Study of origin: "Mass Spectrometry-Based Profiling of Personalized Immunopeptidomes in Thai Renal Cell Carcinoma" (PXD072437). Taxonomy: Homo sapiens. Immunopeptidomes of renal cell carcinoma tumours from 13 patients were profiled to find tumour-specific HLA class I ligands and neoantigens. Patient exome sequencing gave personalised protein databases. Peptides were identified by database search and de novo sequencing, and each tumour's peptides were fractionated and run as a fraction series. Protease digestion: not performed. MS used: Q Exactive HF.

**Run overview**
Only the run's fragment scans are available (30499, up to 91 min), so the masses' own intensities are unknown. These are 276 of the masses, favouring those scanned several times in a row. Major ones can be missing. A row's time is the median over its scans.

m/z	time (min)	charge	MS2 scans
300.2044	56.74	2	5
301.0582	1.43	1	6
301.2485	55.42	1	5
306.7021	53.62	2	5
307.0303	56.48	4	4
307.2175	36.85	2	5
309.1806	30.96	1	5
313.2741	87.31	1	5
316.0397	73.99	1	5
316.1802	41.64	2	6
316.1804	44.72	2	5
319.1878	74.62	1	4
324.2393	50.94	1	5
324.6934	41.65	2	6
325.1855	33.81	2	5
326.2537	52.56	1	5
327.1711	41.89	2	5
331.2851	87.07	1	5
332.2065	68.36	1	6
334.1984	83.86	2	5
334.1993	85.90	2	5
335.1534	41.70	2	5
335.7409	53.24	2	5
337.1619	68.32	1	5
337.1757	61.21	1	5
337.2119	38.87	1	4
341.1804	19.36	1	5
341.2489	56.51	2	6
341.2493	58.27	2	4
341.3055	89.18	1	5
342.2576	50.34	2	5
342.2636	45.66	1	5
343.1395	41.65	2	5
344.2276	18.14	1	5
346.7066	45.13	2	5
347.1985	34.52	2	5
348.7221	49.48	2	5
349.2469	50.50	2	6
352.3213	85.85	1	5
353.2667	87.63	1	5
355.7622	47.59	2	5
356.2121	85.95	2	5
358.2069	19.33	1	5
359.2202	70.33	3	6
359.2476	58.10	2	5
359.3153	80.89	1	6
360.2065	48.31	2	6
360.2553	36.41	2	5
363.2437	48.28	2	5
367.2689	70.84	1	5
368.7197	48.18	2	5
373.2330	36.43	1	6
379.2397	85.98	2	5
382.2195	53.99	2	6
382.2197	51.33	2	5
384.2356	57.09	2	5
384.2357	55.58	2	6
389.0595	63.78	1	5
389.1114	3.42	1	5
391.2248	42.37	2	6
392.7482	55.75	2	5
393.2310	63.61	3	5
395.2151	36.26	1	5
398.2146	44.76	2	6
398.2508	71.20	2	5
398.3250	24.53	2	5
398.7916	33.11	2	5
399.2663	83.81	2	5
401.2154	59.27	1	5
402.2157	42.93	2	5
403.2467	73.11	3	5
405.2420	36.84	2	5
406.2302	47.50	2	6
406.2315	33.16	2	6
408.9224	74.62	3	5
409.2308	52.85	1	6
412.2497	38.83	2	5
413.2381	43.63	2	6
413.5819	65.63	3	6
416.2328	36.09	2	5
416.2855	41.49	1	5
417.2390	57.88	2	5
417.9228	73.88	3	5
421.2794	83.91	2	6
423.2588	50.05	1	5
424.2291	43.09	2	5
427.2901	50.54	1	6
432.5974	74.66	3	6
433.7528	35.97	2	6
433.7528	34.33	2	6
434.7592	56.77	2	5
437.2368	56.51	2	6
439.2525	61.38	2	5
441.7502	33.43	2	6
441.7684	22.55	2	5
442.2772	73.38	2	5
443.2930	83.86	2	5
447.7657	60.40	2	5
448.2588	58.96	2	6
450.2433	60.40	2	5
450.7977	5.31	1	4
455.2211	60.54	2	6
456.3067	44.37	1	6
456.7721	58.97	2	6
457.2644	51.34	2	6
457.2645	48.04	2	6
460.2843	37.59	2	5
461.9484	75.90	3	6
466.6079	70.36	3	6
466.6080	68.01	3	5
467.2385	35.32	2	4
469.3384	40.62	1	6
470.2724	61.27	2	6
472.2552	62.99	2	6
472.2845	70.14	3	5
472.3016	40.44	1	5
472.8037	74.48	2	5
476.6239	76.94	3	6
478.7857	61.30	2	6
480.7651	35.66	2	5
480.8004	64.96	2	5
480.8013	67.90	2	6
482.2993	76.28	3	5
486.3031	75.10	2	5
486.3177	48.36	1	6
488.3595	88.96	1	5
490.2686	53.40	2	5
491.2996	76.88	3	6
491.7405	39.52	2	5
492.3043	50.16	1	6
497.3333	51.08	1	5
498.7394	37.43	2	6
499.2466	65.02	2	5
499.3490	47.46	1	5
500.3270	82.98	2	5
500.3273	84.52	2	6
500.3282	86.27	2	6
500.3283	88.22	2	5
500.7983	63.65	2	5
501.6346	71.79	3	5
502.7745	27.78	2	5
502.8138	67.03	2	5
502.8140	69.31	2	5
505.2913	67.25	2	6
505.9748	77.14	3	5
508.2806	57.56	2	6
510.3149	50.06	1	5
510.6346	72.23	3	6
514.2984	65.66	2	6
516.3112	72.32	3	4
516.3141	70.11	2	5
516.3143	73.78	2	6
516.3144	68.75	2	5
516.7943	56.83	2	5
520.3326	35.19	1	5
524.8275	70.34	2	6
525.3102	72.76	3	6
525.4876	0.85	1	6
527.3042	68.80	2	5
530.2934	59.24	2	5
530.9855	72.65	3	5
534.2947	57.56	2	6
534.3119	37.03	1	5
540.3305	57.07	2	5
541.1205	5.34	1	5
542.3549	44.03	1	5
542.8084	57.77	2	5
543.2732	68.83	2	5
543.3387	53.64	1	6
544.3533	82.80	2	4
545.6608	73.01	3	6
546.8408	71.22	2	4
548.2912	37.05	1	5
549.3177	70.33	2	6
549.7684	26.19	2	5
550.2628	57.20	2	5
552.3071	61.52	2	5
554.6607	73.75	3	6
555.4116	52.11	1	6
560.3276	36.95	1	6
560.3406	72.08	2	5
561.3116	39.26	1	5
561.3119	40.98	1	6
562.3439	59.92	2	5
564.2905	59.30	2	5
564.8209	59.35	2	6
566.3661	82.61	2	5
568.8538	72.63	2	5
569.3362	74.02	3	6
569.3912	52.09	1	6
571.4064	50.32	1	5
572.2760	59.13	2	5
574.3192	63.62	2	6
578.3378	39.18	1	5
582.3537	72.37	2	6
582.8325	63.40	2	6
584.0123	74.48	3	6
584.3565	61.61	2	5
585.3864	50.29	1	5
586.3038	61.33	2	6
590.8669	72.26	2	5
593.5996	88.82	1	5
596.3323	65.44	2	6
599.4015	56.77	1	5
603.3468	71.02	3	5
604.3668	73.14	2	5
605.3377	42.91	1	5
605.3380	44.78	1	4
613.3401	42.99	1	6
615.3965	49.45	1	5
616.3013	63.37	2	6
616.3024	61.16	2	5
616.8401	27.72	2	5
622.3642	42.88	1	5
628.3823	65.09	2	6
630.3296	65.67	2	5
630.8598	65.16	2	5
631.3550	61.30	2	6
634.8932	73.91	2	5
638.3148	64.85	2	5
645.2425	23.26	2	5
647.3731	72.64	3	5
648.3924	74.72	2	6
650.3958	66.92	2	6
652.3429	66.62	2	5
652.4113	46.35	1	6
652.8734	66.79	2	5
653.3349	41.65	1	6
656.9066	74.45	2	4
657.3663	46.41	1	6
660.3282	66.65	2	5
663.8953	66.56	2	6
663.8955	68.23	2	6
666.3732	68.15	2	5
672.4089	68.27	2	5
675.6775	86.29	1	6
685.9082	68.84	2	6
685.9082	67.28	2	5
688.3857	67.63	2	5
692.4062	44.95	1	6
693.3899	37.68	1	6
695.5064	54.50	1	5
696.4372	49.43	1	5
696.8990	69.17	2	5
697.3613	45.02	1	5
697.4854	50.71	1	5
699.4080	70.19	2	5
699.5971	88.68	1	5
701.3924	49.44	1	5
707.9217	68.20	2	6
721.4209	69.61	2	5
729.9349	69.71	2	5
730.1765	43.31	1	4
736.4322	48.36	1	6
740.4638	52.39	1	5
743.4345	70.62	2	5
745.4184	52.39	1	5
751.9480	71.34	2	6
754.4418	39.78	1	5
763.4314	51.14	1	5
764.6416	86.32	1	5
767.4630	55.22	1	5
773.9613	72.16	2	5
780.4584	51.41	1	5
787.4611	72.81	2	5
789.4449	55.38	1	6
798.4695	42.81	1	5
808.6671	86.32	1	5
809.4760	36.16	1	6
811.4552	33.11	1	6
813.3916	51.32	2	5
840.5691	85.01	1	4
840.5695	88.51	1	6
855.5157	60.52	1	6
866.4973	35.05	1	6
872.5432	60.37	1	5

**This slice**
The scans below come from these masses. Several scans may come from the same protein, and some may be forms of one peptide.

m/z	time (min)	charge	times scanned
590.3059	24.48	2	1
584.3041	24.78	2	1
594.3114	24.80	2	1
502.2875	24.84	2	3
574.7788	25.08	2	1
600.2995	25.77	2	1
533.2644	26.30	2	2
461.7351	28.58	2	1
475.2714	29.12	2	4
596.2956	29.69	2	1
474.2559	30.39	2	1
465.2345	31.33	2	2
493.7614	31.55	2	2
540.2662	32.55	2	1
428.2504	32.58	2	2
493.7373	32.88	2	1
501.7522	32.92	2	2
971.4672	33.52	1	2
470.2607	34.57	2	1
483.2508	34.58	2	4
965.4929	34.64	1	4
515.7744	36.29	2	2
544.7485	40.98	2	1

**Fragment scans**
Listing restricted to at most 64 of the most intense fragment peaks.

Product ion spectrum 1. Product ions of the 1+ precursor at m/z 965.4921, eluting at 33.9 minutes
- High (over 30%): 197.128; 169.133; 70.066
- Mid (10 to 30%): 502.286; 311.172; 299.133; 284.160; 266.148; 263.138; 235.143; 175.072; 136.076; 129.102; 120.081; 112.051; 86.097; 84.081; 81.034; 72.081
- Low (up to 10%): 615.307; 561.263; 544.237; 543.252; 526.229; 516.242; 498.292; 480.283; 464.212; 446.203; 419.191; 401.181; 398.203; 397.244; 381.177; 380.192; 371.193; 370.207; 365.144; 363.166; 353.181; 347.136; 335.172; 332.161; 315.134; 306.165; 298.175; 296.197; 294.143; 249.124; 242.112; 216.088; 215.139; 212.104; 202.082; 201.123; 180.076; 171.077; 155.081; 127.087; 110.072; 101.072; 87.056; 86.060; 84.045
Rank 1: VYSNPVSSL 0.99
Protein: Myocyte-specific enhancer factor 2C (MEF2C, Q06413)
Fragment assignments: y3 +SSL (306.17) | y5 +PV (502.29) | b2 +VY (263.14) | b4 +SN (464.21) | b5 +P (561.26) | y2-H2O (201.12) | b4-H2O (446.20) | b5-H2O (543.25) | b5-NH3 (544.24) | a2 (235.14) | internal PVS-H2O (266.15) | internal PVS (284.16) | internal SNP (299.13) | internal NPV (311.17) | internal YSN-H2O (347.14) | internal YSN (365.14) | internal PVSS (371.19) | internal SNPV (398.20) | immonium P (70.07) | immonium V (72.08) | immonium L/I (86.10) | immonium N (87.06) | immonium Y (136.08)

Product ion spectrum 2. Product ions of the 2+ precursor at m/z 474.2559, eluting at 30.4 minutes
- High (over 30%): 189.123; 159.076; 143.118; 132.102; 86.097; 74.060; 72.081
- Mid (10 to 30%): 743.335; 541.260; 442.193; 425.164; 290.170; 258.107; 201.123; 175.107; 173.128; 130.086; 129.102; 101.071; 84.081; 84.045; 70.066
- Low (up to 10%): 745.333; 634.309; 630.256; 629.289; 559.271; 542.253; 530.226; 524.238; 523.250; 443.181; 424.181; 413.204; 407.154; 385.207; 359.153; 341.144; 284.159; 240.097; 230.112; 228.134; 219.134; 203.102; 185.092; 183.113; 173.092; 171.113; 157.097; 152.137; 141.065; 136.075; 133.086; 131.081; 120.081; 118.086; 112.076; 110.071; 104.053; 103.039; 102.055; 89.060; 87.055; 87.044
Rank 1: QETTVVTGL 0.99
Protein: Pre-B-cell leukemia transcription factor-interacting protein 1 (PBXIP1, Q96AQ6)
Fragment assignments: y1 +L (132.10) | y2 +G (189.12) | y3 +T (290.17) | b2 +QE (258.11) | b3 +T (359.15) | b5 +TV (559.27) | y2-H2O (171.11) | b2-H2O (240.10) | b3-H2O (341.14) | b4-H2O (442.19) | b4-NH3 (443.18) | b5-H2O (541.26) | a1 (101.07) | a2 (230.11) | internal TG-CO (131.08) | internal TG-H2O (141.07) | internal TG (159.08) | internal TV-CO (173.13) | internal TT-CO (175.11) | internal TV-H2O (183.11) | internal TT-H2O (185.09) | internal TV (201.12) | internal TT (203.10) | immonium V (72.08) | immonium T (74.06) | immonium E-H2O (84.05) | immonium L/I (86.10) | immonium E (102.06)

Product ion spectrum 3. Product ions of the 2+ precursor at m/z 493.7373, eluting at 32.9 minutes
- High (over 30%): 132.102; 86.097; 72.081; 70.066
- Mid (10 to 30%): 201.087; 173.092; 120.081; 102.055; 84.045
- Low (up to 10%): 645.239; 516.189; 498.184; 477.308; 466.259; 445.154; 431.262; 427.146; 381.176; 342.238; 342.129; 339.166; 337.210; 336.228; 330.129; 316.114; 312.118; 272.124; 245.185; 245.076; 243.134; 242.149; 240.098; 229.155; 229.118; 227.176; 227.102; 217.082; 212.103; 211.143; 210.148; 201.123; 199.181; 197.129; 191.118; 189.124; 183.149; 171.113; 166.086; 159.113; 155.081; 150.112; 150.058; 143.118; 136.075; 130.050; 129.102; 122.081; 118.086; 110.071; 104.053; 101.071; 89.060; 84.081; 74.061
Rank 1: AEAEDEPLL 0.99
Protein: Low-density lipoprotein receptor-related protein 10 (LRP10, Q7Z4F1)
Fragment assignments: y1 +L (132.10) | y2 +L (245.19) | y3 +P (342.24) | b2 +AE (201.09) | b3 +A (272.12) | b5 +ED (516.19) | b6 +E (645.24) | y2-H2O (227.18) | b5-H2O (498.18) | a2 (173.09) | internal PL-CO (183.15) | internal PL (211.14) | internal ED-CO (217.08) | internal EP (227.10) | internal ED (245.08) | internal EAE-H2O (312.12) | internal AED (316.11) | internal EAE (330.13) | internal DEP (342.13) | internal EAED (445.15) | immonium P (70.07) | immonium E-H2O (84.05) | immonium L/I (86.10) | immonium E (102.06)

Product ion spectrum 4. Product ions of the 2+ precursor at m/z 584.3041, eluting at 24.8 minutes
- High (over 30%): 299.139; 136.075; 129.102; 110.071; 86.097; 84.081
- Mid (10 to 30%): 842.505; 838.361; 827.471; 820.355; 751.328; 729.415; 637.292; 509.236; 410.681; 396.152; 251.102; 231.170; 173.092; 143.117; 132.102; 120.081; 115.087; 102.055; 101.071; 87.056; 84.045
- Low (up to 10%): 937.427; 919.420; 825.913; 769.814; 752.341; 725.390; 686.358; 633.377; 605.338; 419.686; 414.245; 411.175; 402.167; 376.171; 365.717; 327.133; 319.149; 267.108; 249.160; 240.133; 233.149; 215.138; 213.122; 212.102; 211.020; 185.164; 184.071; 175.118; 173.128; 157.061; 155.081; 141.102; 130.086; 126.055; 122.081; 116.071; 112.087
Rank 1: HEEIQNSVVL 0.99
Protein: Zinc finger FYVE domain-containing protein 16 (ZFYVE16, Q7Z3T8)
Fragment assignments: y1 +L (132.10) | y2 +V (231.17) | b2 +HE (267.11) | b3 +E (396.15) | b4 +I (509.24) | b5 +Q (637.29) | b5^2 (319.15) | b6 +N (751.33) | b6^2 (376.17) | b7 +S (838.36) | b7^2 (419.69) | b8 +V (937.43) | b7-H2O (820.36) | b7-H2O^2 (410.68) | b7-NH3^2 (411.18) | b8-H2O (919.42) | immonium E-H2O (84.05) | immonium L/I (86.10) | immonium N (87.06) | immonium Q (101.07) | immonium E (102.06) | immonium H (110.07)

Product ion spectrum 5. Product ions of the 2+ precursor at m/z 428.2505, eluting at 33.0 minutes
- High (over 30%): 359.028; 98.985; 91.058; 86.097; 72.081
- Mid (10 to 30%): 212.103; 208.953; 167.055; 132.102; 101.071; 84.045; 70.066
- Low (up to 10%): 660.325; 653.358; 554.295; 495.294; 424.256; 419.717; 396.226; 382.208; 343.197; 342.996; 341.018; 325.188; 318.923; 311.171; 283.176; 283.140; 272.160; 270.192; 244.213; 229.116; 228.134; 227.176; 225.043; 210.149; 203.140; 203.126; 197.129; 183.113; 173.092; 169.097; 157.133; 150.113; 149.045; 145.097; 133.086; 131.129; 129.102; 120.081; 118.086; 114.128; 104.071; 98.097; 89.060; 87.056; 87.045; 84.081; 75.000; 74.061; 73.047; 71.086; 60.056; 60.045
Rank 1: TAVAPNVAL 0.99
Protein: Ski oncogene (SKI, P12755)
Fragment assignments: y1 +L (132.10) | y2 +A (203.14) | b2 +TA (173.09) | b3 +V (272.16) | b4 +A (343.20) | b6 +PN (554.30) | b7 +V (653.36) | b4-H2O (325.19) | a1 (74.06) | a2 (145.10) | internal APN (283.14) | internal PNV (311.17) | internal VAPN (382.21) | immonium P (70.07) | immonium V (72.08) | immonium L/I (86.10) | immonium N (87.06)

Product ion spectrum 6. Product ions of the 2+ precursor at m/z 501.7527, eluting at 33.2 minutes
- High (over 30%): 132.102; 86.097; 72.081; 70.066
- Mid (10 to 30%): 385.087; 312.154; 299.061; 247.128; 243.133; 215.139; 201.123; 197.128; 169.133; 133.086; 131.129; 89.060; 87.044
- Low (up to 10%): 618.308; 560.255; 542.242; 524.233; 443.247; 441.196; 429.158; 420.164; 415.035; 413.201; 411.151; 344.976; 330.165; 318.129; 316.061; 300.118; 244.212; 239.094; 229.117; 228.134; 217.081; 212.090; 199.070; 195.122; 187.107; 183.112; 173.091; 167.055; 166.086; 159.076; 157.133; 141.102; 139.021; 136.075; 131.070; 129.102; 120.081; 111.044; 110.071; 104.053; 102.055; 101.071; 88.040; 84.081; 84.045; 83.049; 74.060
Rank 1: IESETPVDL 0.98
Protein: AF4/FMR2 family member 4 (AFF4, Q9UHB7)
Fragment assignments: y1 +L (132.10) | y2 +D (247.13) | y4 +PV (443.25) | b2 +IE (243.13) | b3 +S (330.17) | b5 +ET (560.26) | y2-H2O (229.12) | b3-H2O (312.15) | b4-H2O (441.20) | b5-H2O (542.24) | a2 (215.14) | internal PV-CO (169.13) | internal PV (197.13) | internal ES-H2O (199.07) | internal ES (217.08) | internal SET-H2O (300.12) | internal SET (318.13) | internal TPVD (413.20) | immonium P (70.07) | immonium V (72.08) | immonium T (74.06) | immonium E-H2O (84.05) | immonium L/I (86.10) | immonium D (88.04) | immonium E (102.06)

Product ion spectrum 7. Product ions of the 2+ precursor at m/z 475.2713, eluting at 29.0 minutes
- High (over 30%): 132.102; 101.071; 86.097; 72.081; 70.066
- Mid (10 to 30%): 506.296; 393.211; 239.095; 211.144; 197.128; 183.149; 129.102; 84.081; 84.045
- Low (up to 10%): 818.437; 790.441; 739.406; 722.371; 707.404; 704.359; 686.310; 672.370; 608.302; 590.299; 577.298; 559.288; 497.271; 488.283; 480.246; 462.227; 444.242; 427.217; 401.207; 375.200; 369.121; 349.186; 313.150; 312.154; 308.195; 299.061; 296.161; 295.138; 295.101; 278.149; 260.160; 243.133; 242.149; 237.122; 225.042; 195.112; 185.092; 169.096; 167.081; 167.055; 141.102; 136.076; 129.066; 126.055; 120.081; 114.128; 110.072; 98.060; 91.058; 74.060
Rank 1: LPPPTPSQI 0.98
Protein: Terminal uridylyltransferase 7 (TUT7, Q5VYS8)
Fragment assignments: y1 +I (132.10) | y2 +Q (260.16) | y4 +PS (444.24) | y7 +PPT (739.41) | b2 +LP (211.14) | b3 +P (308.20) | b5 +PT (506.30) | b8 +PSQ (818.44) | y2-H2O (242.15) | y2-NH3 (243.13) | y4-NH3 (427.22) | y7-NH3 (722.37) | b5-H2O (488.28) | b7-H2O (672.37) | a2 (183.15) | a8 (790.44) | internal PS-H2O (167.08) | internal PS (185.09) | internal PP (195.11) | internal PPT-H2O (278.15) | internal PSQ-H2O (295.14) | internal PPT (296.16) | internal PSQ (313.15) | internal PPPT (393.21) | internal PPTPS (480.25) | internal PPPTPS (577.30) | internal PPTPSQ (608.30) | immonium P (70.07) | immonium T (74.06) | immonium Q-NH3 (84.05) | immonium L/I (86.10) | immonium Q (101.07)

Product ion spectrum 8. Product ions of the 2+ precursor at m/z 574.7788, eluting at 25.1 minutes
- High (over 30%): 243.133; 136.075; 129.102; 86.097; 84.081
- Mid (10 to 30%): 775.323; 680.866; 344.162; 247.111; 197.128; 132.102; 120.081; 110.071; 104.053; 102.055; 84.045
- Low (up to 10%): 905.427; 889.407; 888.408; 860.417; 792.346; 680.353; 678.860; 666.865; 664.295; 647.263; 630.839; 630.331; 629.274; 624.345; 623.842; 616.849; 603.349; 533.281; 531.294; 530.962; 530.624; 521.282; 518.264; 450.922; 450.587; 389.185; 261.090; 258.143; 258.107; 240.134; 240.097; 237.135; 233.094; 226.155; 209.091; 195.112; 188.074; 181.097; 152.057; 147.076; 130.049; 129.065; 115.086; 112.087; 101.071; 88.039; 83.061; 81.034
Rank 1: KEMEEQIEI 0.99
Protein: EVI5-like protein (EVI5L, Q96CN4)
Fragment assignments: y1 +I (132.10) | b2 +KE (258.14) | b3 +M (389.19) | b5 +EE (647.26) | b6 +Q (775.32) | b7 +I (888.41) | y2-H2O (243.13) | b2-H2O (240.13) | a7 (860.42) | immonium E-H2O (84.05) | immonium K-NH3 (84.08) | immonium L/I (86.10) | immonium Q (101.07) | immonium E (102.06) | immonium M (104.05) | b7 13C (889.41)

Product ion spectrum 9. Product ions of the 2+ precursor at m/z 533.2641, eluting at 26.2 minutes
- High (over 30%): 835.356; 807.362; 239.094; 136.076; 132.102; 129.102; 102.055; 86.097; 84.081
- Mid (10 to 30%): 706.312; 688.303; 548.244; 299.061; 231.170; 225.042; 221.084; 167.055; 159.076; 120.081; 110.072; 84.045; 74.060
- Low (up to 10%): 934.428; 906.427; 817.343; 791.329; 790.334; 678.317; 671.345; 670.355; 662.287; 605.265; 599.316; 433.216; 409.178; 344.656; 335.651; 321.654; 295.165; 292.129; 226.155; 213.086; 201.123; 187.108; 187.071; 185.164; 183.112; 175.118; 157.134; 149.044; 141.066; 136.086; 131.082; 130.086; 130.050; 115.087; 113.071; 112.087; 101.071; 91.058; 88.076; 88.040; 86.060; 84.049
Rank 1: REFDGTEVL 0.99
Protein: Intraflagellar transport protein 81 homolog (IFT81, Q8WYA0)
Fragment assignments: y1 +L (132.10) | y2 +V (231.17) | b3 +REF (433.22) | b4 +D (548.24) | b5 +G (605.27) | b6 +T (706.31) | b7 +E (835.36) | b8 +V (934.43) | b6-H2O (688.30) | b6-H2O^2 (344.66) | b7-H2O (817.34) | b7-H2O^2 (409.18) | a6 (678.32) | a7 (807.36) | a8 (906.43) | internal GT-CO (131.08) | internal GT-H2O (141.07) | internal GT (159.08) | immonium T (74.06) | immonium E-H2O (84.05) | immonium L/I (86.10) | immonium D (88.04) | immonium E (102.06) | immonium R-NH3 (112.09) | immonium F (120.08)

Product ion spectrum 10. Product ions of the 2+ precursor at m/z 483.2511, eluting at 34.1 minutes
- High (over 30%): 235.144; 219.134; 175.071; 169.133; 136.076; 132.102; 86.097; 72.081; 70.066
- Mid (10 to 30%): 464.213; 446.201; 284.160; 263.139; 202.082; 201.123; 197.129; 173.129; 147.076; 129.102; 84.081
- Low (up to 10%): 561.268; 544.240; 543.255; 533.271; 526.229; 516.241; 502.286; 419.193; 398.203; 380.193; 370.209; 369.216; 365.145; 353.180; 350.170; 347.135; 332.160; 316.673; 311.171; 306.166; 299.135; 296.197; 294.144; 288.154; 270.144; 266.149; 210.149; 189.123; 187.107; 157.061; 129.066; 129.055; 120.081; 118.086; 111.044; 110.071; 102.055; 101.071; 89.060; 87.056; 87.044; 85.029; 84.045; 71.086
The same neutral mass as scan 1, at another charge and at about the same time. The peaks in common include scan 1's b2, b4, b5, y3 and y5.
Rank 1: VYSNPVSSL 0.99
Protein: Myocyte-specific enhancer factor 2C (MEF2C, Q06413)
Fragment assignments: y1 +L (132.10) | y2 +S (219.13) | y3 +S (306.17) | y5 +PV (502.29) | b2 +VY (263.14) | b3 +S (350.17) | b4 +N (464.21) | b5 +P (561.27) | y2-H2O (201.12) | y3-H2O (288.15) | b3-H2O (332.16) | b4-H2O (446.20) | b5-H2O (543.26) | b5-NH3 (544.24) | a2 (235.14) | a5 (533.27) | internal SS-CO (147.08) | internal SS-H2O (157.06) | internal PV-CO (169.13) | internal SS (175.07) | internal VS (187.11) | internal PV (197.13) | internal SN (202.08) | internal PVS-H2O (266.15) | internal PVS (284.16) | internal SNP (299.14) | internal NPV (311.17) | internal YSN-H2O (347.14) | internal YSN (365.15) | internal SNPV (398.20) | immonium P (70.07) | immonium V (72.08) | immonium L/I (86.10) | immonium N (87.06) | immonium Y (136.08)

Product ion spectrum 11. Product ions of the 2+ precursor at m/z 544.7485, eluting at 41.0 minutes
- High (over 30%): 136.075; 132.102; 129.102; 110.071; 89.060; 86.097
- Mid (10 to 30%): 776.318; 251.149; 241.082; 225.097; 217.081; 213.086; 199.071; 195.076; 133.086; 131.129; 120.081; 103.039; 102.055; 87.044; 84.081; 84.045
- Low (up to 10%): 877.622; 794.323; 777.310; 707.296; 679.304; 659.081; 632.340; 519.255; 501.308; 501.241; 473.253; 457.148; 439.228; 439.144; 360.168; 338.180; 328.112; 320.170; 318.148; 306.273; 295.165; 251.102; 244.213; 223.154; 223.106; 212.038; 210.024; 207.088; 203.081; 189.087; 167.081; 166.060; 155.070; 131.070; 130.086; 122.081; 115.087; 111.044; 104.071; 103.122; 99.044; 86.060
Rank 1: (-17.03)-QESELHSYL 0.99
Protein: E3 ubiquitin-protein ligase CHIP (STUB1, Q9UNE7)
Fragment assignments: y1 +L (132.10) | y2 +Y (295.17) | y4 +HS (519.26) | y5 +L (632.34) | b2 +(-17.03)-QE (241.08) | b3 +S (328.11) | b4 +E (457.15) | b6 +LH (707.30) | b7 +S (794.32) | y4-H2O (501.24) | b4-H2O (439.14) | b7-H2O (776.32) | b7-NH3 (777.31) | a1 (84.05) | a2 (213.09) | a6 (679.30) | internal ES-CO (189.09) | internal ES-H2O (199.07) | internal HS-H2O (207.09) | internal ES (217.08) | internal SY-CO (223.11) | internal LH-CO (223.15) | internal HS (225.10) | internal SY (251.10) | internal LH (251.15) | internal LHS-H2O (320.17) | internal LHS (338.18) | immonium L/I (86.10) | immonium E (102.06) | immonium H (110.07) | immonium Y (136.08)

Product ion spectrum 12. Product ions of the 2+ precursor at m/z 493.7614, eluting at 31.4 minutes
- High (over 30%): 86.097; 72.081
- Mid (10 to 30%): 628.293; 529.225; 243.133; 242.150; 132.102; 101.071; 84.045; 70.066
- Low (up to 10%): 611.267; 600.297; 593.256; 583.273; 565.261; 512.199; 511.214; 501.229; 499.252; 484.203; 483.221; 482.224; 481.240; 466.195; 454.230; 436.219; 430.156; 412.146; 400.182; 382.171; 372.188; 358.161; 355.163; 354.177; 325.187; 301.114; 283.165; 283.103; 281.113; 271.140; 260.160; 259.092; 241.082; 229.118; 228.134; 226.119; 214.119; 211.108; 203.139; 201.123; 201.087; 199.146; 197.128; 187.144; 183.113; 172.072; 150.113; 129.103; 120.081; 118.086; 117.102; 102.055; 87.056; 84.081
Rank 1: VEEGNVVQL 0.80; or AEGAAEVVQI 0.15
The fragments do not clearly separate these candidates.
Protein: Diacylglycerol kinase zeta (DGKZ, Q13574), if the peptide is right
Fragment assignments, taking the likeliest candidate: y1 +L (132.10) | y2 +Q (260.16) | b2 +VE (229.12) | b3 +E (358.16) | b5 +GN (529.23) | b6 +V (628.29) | y2-H2O (242.15) | y2-NH3 (243.13) | b2-H2O (211.11) | b5-H2O (511.21) | b5-NH3 (512.20) | b6-NH3 (611.27) | a2 (201.12) | a5 (501.23) | a6 (600.30) | internal GN (172.07) | internal VV (199.15) | internal NV (214.12) | internal VQ (228.13) | internal EE-H2O (241.08) | internal EE (259.09) | internal GNV (271.14) | internal EGN-H2O (283.10) | internal EGN (301.11) | internal EGNV (400.18) | internal EEGN (430.16) | immonium V (72.08) | immonium E-H2O (84.05) | immonium L/I (86.10) | immonium N (87.06) | immonium Q (101.07) | immonium E (102.06)

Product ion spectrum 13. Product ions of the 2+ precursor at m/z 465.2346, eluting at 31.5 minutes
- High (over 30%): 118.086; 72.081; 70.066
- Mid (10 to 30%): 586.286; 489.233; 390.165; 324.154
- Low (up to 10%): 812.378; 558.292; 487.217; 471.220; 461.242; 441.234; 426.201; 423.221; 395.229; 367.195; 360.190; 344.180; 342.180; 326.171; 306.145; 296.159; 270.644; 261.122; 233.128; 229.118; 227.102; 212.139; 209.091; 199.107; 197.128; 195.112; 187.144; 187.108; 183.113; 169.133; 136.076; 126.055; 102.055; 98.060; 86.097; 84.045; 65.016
Rank 1: VPYEPPEV 0.95
Protein: Cellular tumor antigen p53 (TP53, P04637)
Fragment assignments: y1 +V (118.09) | y3 +PE (344.18) | y4 +P (441.23) | b2 +VP (197.13) | b3 +Y (360.19) | b4 +E (489.23) | b5 +P (586.29) | b7 +PE (812.38) | y2-H2O (229.12) | y3-H2O (326.17) | y4-H2O (423.22) | b3-H2O (342.18) | b4-H2O (471.22) | a2 (169.13) | a5 (558.29) | internal PP (195.11) | internal EP-CO (199.11) | internal EP-H2O (209.09) | internal EP (227.10) | internal PY-CO (233.13) | internal PY (261.12) | internal EPP-H2O (306.15) | internal EPP (324.15) | internal PYE (390.17) | internal PYEP (487.22) | immonium P (70.07) | immonium V (72.08) | immonium E-H2O (84.05) | immonium E (102.06) | immonium Y (136.08)

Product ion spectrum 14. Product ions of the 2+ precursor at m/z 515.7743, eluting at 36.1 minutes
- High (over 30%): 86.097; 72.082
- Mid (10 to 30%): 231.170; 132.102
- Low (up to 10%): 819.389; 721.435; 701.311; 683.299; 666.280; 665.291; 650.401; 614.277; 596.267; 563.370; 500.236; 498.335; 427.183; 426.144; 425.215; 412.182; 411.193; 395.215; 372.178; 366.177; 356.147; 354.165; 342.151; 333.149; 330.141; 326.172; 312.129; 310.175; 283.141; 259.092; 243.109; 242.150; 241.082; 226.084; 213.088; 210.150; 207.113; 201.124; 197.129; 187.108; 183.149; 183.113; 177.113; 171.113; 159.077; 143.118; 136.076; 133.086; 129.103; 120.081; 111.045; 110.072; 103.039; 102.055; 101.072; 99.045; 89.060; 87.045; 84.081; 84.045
Compared with scan 4, the neutral mass is about 137.06 Da lighter. Recurring here: that scan's y1 and y2. Moved by the same mass: scan 4's b3 to 259.09 (b2 here), b4 to 372.18 (b3 here), b5 to 500.24 (b4 here), b6 to 614.28 (b5 here), b7 to 701.31 (b6 here).
Rank 1: EEIQNSVVL 0.99
Protein: Zinc finger FYVE domain-containing protein 16 (ZFYVE16, Q7Z3T8)
Fragment assignments: y1 +L (132.10) | y2 +V (231.17) | b2 +EE (259.09) | b3 +I (372.18) | b4 +Q (500.24) | b5 +N (614.28) | b6 +S (701.31) | b2-H2O (241.08) | b3-H2O (354.17) | b5-H2O (596.27) | b6-H2O (683.30) | a1 (102.06) | internal SV (187.11) | internal IQ (242.15) | internal QN (243.11) | internal QNS-H2O (312.13) | internal QNS (330.14) | immonium V (72.08) | immonium E-H2O (84.05) | immonium L/I (86.10) | immonium Q (101.07)

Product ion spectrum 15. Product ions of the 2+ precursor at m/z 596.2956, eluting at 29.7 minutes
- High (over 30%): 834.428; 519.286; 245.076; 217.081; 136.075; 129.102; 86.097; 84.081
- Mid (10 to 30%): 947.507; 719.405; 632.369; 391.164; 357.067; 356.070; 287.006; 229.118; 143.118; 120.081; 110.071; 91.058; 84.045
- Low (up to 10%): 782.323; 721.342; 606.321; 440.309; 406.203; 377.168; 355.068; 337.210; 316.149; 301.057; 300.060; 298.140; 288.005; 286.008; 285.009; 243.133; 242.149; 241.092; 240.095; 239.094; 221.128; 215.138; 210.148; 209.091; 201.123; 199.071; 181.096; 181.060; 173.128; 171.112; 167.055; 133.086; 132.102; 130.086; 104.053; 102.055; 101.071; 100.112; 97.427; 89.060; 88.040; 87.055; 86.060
Rank 1: DEIDSIGSSRL 0.98
Protein: 26S proteasome regulatory subunit 8 (PSMC5, P62195)
Fragment assignments: y1 +L (132.10) | y5 (519.29) | y6 +I (632.37) | y7 +S (719.41) | y8 +D (834.43) | y9 +I (947.51) | b2 +DE (245.08) | a1 (88.04) | a2 (217.08) | internal IDS-H2O (298.14) | internal IDS (316.15) | immonium E-H2O (84.05) | immonium L/I (86.10) | immonium E (102.06)

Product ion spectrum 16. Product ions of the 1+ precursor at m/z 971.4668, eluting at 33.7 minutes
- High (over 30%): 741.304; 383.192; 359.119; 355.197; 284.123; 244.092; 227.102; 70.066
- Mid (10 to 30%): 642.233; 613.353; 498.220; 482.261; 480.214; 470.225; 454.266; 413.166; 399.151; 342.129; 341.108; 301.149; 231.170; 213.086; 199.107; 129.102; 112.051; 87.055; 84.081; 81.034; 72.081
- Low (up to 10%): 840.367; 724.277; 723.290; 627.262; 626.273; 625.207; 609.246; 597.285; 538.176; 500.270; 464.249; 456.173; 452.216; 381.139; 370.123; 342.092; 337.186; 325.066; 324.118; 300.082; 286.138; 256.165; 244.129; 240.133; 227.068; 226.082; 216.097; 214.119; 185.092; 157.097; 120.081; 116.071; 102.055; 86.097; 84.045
Rank 1: NEDPEGVVL 0.99
Protein: Epithelial discoidin domain-containing receptor 1 (DDR1, Q08345)
Fragment assignments: y2 +VL (231.17) | y6 (613.35) | b2 +NE (244.09) | b3 +D (359.12) | b4 +P (456.17) | b6 +EG (642.23) | b7 +V (741.30) | b8 +V (840.37) | b6-NH3 (625.21) | b7-H2O (723.29) | b7-NH3 (724.28) | a1 (87.06) | a2 (216.10) | internal GVV (256.17) | internal PEG (284.12) | internal EGV (286.14) | internal EDP-H2O (324.12) | internal EDP (342.13) | internal PEGV (383.19) | internal DPEG (399.15) | internal PEGVV (482.26) | immonium P (70.07) | immonium V (72.08) | immonium E-H2O (84.05) | immonium L/I (86.10) | immonium E (102.06)

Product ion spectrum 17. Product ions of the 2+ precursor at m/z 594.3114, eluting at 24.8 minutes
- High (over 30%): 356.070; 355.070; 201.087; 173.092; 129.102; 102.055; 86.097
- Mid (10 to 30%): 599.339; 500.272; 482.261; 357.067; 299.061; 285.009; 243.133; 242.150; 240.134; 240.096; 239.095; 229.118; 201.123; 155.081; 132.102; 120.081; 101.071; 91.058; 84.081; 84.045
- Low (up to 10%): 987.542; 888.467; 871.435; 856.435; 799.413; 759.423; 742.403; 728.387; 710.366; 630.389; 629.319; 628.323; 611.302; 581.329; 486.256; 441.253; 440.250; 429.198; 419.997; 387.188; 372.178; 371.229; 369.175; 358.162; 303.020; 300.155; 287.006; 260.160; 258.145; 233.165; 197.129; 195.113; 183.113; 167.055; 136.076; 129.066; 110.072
Rank 1: AEVEEKIEQL 0.99
Protein: Sorting nexin-1 (SNX1, Q13596)
Fragment assignments: y1 +L (132.10) | y2 +Q (260.16) | y6 (759.42) | y7 +E (888.47) | y8 +V (987.54) | b2 +AE (201.09) | b3 +V (300.16) | b4 +E (429.20) | b7 +EKI (799.41) | y2-H2O (242.15) | y2-NH3 (243.13) | y3-NH3 (372.18) | y6-NH3 (742.40) | y7-NH3 (871.44) | a2 (173.09) | internal EVE (358.16) | internal EEK-H2O (369.18) | internal EKI (371.23) | internal EEK (387.19) | internal VEEK (486.26) | internal EEKI (500.27) | immonium E-H2O (84.05) | immonium K-NH3 (84.08) | immonium L/I (86.10) | immonium Q (101.07) | immonium E (102.06)

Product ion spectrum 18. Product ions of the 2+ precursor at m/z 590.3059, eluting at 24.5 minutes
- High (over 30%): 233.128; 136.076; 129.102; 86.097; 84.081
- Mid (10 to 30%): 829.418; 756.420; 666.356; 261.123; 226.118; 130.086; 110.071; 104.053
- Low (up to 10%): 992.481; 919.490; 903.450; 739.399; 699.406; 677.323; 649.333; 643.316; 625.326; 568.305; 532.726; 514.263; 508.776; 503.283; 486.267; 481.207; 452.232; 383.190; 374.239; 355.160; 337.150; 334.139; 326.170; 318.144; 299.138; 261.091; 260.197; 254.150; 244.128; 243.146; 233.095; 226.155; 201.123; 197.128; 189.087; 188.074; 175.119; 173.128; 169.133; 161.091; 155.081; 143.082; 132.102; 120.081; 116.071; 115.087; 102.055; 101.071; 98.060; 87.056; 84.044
Rank 1: YPYGPVENKI 0.99
Protein: Nucleosome-remodeling factor subunit BPTF (BPTF, Q12830)
Fragment assignments: y1 +I (132.10) | y2 +K (260.20) | y3 +N (374.24) | y4 +E (503.28) | y6 +PV (699.41) | y7 +G (756.42) | y8 +Y (919.49) | y9^2 +P (508.78) | b2 +YP (261.12) | b4 +YG (481.21) | b6 +PV (677.32) | y7-NH3 (739.40) | a2 (233.13) | a6 (649.33) | internal GPV (254.15) | internal PYG (318.14) | internal PVE (326.17) | internal GPVE (383.19) | internal PYGPV (514.26) | internal PVENK (568.31) | immonium E-H2O (84.04) | immonium K-NH3 (84.08) | immonium L/I (86.10) | immonium N (87.06) | immonium E (102.06) | immonium Y (136.08)

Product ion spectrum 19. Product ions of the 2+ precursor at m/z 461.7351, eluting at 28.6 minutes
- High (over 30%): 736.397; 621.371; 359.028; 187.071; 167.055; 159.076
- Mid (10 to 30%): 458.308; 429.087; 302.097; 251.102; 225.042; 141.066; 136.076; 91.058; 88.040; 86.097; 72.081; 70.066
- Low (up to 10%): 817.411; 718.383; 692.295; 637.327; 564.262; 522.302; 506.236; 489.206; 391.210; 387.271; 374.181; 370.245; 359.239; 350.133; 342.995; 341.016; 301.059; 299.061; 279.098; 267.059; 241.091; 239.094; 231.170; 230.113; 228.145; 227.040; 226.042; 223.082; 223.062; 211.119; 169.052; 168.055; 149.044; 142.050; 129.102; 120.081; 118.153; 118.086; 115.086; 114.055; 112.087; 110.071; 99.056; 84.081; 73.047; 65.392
Rank 1: DADYARLV 0.99
Protein: DNA-directed RNA polymerase III subunit RPC1 (POLR3A, O14802)
Fragment assignments: y1 +V (118.09) | y2 +L (231.17) | y3 +R (387.27) | y4 +A (458.31) | y5 +Y (621.37) | y6 +D (736.40) | b2 +DA (187.07) | b3 +D (302.10) | b6 +YAR (692.30) | y3-NH3 (370.25) | y6-H2O (718.38) | a1 (88.04) | a2 (159.08) | internal AR (228.15) | internal DY-CO (251.10) | internal DY (279.10) | internal ADY (350.13) | internal YAR (391.21) | internal DYAR (506.24) | immonium V (72.08) | immonium L/I (86.10) | immonium R-NH3 (112.09) | immonium Y (136.08)

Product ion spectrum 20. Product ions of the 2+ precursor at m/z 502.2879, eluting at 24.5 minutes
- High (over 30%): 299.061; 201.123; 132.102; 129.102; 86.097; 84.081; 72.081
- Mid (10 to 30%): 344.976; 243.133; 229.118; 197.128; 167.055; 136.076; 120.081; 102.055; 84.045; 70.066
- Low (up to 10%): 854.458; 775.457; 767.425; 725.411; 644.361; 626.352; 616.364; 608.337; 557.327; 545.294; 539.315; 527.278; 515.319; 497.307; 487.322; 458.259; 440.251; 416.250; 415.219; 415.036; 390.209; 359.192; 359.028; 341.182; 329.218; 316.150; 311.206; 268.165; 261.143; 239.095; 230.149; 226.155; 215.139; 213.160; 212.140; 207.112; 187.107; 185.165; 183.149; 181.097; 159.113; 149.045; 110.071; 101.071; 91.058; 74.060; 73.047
Rank 1: VETKVSVEL 0.95
Protein: Cadherin EGF LAG seven-pass G-type receptor 1 (CELSR1, Q9NYQ6)
Fragment assignments: y1 +L (132.10) | y2 +E (261.14) | y7 (775.46) | b2 +VE (229.12) | b4 +TK (458.26) | b5 +V (557.33) | b6 +S (644.36) | y2-H2O (243.13) | b4-H2O (440.25) | b5-H2O (539.32) | b6-H2O (626.35) | b7-H2O (725.41) | b8-H2O (854.46) | a2 (201.12) | a6 (616.36) | internal VS-CO (159.11) | internal VS (187.11) | internal TK-H2O (212.14) | internal TK (230.15) | internal TKV-H2O (311.21) | internal SVE (316.15) | internal TKV (329.22) | internal ETK-H2O (341.18) | internal ETK (359.19) | internal VSVE (415.22) | internal TKVS (416.25) | immonium V (72.08) | immonium T (74.06) | immonium E-H2O (84.05) | immonium K-NH3 (84.08) | immonium L/I (86.10) | immonium E (102.06)

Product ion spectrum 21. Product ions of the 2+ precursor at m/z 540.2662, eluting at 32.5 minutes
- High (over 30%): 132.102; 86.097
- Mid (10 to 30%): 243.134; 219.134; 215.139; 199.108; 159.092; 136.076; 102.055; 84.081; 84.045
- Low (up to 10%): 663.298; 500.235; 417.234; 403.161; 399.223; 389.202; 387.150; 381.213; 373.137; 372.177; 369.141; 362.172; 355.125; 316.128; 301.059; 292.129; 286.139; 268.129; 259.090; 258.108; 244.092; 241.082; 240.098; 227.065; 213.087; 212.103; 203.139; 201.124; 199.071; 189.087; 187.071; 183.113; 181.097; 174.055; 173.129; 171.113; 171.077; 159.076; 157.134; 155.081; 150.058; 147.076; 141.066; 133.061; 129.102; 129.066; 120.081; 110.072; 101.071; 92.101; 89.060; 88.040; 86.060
Rank 1: IEEQYPTSL 0.99
Protein: Breast cancer type 2 susceptibility protein (BRCA2, P51587)
Fragment assignments: y1 +L (132.10) | y2 +S (219.13) | y4 +PT (417.23) | b2 +IE (243.13) | b3 +E (372.18) | b4 +Q (500.24) | b5 +Y (663.30) | y2-H2O (201.12) | y4-H2O (399.22) | a2 (215.14) | internal TS-H2O (171.08) | internal PT-CO (171.11) | internal PT-H2O (181.10) | internal TS (189.09) | internal PT (199.11) | internal EQ-H2O (240.10) | internal EE-H2O (241.08) | internal EQ (258.11) | internal EE (259.09) | internal PTS-H2O (268.13) | internal PTS (286.14) | internal QY (292.13) | internal YPT (362.17) | internal EEQ-H2O (369.14) | internal EEQ (387.15) | immonium E-H2O (84.05) | immonium L/I (86.10) | immonium Q (101.07) | immonium E (102.06) | immonium Y (136.08)

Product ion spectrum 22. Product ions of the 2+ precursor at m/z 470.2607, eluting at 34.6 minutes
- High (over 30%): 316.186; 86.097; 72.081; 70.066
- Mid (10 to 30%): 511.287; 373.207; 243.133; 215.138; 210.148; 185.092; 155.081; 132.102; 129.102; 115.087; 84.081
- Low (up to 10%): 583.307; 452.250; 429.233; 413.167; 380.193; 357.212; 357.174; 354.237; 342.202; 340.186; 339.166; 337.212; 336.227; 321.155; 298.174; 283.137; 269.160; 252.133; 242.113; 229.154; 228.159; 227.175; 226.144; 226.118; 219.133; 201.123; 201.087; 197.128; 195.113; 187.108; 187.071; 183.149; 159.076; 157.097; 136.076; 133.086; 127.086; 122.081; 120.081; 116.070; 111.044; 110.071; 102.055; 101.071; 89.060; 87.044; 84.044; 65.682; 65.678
Rank 1: LEVSPGPQL 0.90
Protein: Protein PML (PML, P29590)
Fragment assignments: y1 +L (132.10) | y3 +PQ (357.21) | y5 +PG (511.29) | b2 +LE (243.13) | b3 +V (342.20) | b4 +S (429.23) | b6 +PG (583.31) | y3-NH3 (340.19) | a2 (215.14) | internal PG-CO (127.09) | internal PG (155.08) | internal SP-CO (157.10) | internal SP (185.09) | internal VS (187.11) | internal PQ (226.12) | internal SPG (242.11) | internal PGP (252.13) | internal GPQ (283.14) | internal SPGP (339.17) | internal PGPQ (380.19) | immonium P (70.07) | immonium V (72.08) | immonium E-H2O (84.04) | immonium L/I (86.10) | immonium Q (101.07) | immonium E (102.06)

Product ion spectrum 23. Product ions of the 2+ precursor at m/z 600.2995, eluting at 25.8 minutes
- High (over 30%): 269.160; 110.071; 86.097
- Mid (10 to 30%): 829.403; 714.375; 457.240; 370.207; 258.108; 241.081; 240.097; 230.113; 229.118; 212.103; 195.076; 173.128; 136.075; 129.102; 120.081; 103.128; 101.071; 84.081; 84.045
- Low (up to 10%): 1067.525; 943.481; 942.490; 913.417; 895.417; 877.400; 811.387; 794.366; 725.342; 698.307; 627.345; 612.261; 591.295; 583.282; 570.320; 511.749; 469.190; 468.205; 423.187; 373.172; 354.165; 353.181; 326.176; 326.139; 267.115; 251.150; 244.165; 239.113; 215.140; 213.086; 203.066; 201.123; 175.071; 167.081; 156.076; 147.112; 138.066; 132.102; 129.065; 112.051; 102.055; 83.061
Rank 1: QEIDSGISTHL 0.99
Protein: Nesprin-2 (SYNE2, Q8WXH0)
Fragment assignments: y1 +L (132.10) | y2 +H (269.16) | y3 +T (370.21) | y4 +S (457.24) | y5 +I (570.32) | y6 +G (627.35) | y7 +S (714.38) | y8 +D (829.40) | y9 +I (942.49) | b2 +QE (258.11) | y2-H2O (251.15) | y8-H2O (811.39) | b2-H2O (240.10) | b2-NH3 (241.08) | b3-H2O (353.18) | b3-NH3 (354.17) | b4-H2O (468.21) | b4-NH3 (469.19) | b6-H2O (612.26) | b7-H2O (725.34) | b9-H2O (913.42) | a1 (101.07) | a2 (230.11) | prec-H2O^2 (591.30) | internal IS-CO (173.13) | internal DS-CO (175.07) | internal IS (201.12) | internal DS (203.07) | internal ID (229.12) | internal TH (239.11) | internal IDSG (373.17) | immonium E-H2O (84.05) | immonium L/I (86.10) | immonium E (102.06) | immonium H (110.07)

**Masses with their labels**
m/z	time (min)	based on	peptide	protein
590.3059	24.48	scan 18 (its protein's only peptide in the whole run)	YPYGPVENKI	BPTF (rests on one peptide)
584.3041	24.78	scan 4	HEEIQNSVVL	ZFYVE16
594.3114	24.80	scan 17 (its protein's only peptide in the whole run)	AEVEEKIEQL	SNX1 (rests on one peptide)
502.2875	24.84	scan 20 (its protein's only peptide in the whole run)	VETKVSVEL	CELSR1 (rests on one peptide)
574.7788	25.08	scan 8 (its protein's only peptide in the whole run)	KEMEEQIEI	EVI5L (rests on one peptide)
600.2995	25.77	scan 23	QEIDSGISTHL	SYNE2
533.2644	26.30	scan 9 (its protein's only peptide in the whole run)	REFDGTEVL	IFT81 (rests on one peptide)
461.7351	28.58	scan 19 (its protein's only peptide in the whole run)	DADYARLV	POLR3A (rests on one peptide)
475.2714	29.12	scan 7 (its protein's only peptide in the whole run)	LPPPTPSQI	TUT7 (rests on one peptide)
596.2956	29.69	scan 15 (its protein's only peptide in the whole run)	DEIDSIGSSRL	PSMC5 (rests on one peptide)
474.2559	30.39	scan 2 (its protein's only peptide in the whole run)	QETTVVTGL	PBXIP1 (rests on one peptide)
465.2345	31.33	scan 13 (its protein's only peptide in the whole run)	VPYEPPEV	TP53 (rests on one peptide)
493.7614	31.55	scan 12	VEEGNVVQL (uncertain)	DGKZ, if the peptide is right
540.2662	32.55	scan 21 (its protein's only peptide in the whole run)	IEEQYPTSL	BRCA2 (rests on one peptide)
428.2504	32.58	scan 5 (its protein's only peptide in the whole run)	TAVAPNVAL	SKI (rests on one peptide)
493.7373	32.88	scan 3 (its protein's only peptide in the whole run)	AEAEDEPLL	LRP10 (rests on one peptide)
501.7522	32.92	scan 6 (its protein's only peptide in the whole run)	IESETPVDL	AFF4 (rests on one peptide)
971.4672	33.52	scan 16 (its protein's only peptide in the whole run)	NEDPEGVVL	DDR1 (rests on one peptide)
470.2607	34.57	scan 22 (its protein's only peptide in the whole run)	LEVSPGPQL	PML (rests on one peptide)
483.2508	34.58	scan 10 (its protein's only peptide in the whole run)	VYSNPVSSL	MEF2C (rests on one peptide)
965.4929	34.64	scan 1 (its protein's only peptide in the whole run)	VYSNPVSSL	MEF2C (rests on one peptide)
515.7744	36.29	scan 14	EEIQNSVVL	ZFYVE16
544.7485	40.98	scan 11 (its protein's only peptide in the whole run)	(-17.03)-QESELHSYL	STUB1 (rests on one peptide)

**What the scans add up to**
- Scans 4 and 14: 2 peptides of Zinc finger FYVE domain-containing protein 16 (ZFYVE16, Q7Z3T8). These scans cover residues 414-423 of its 1539 residues.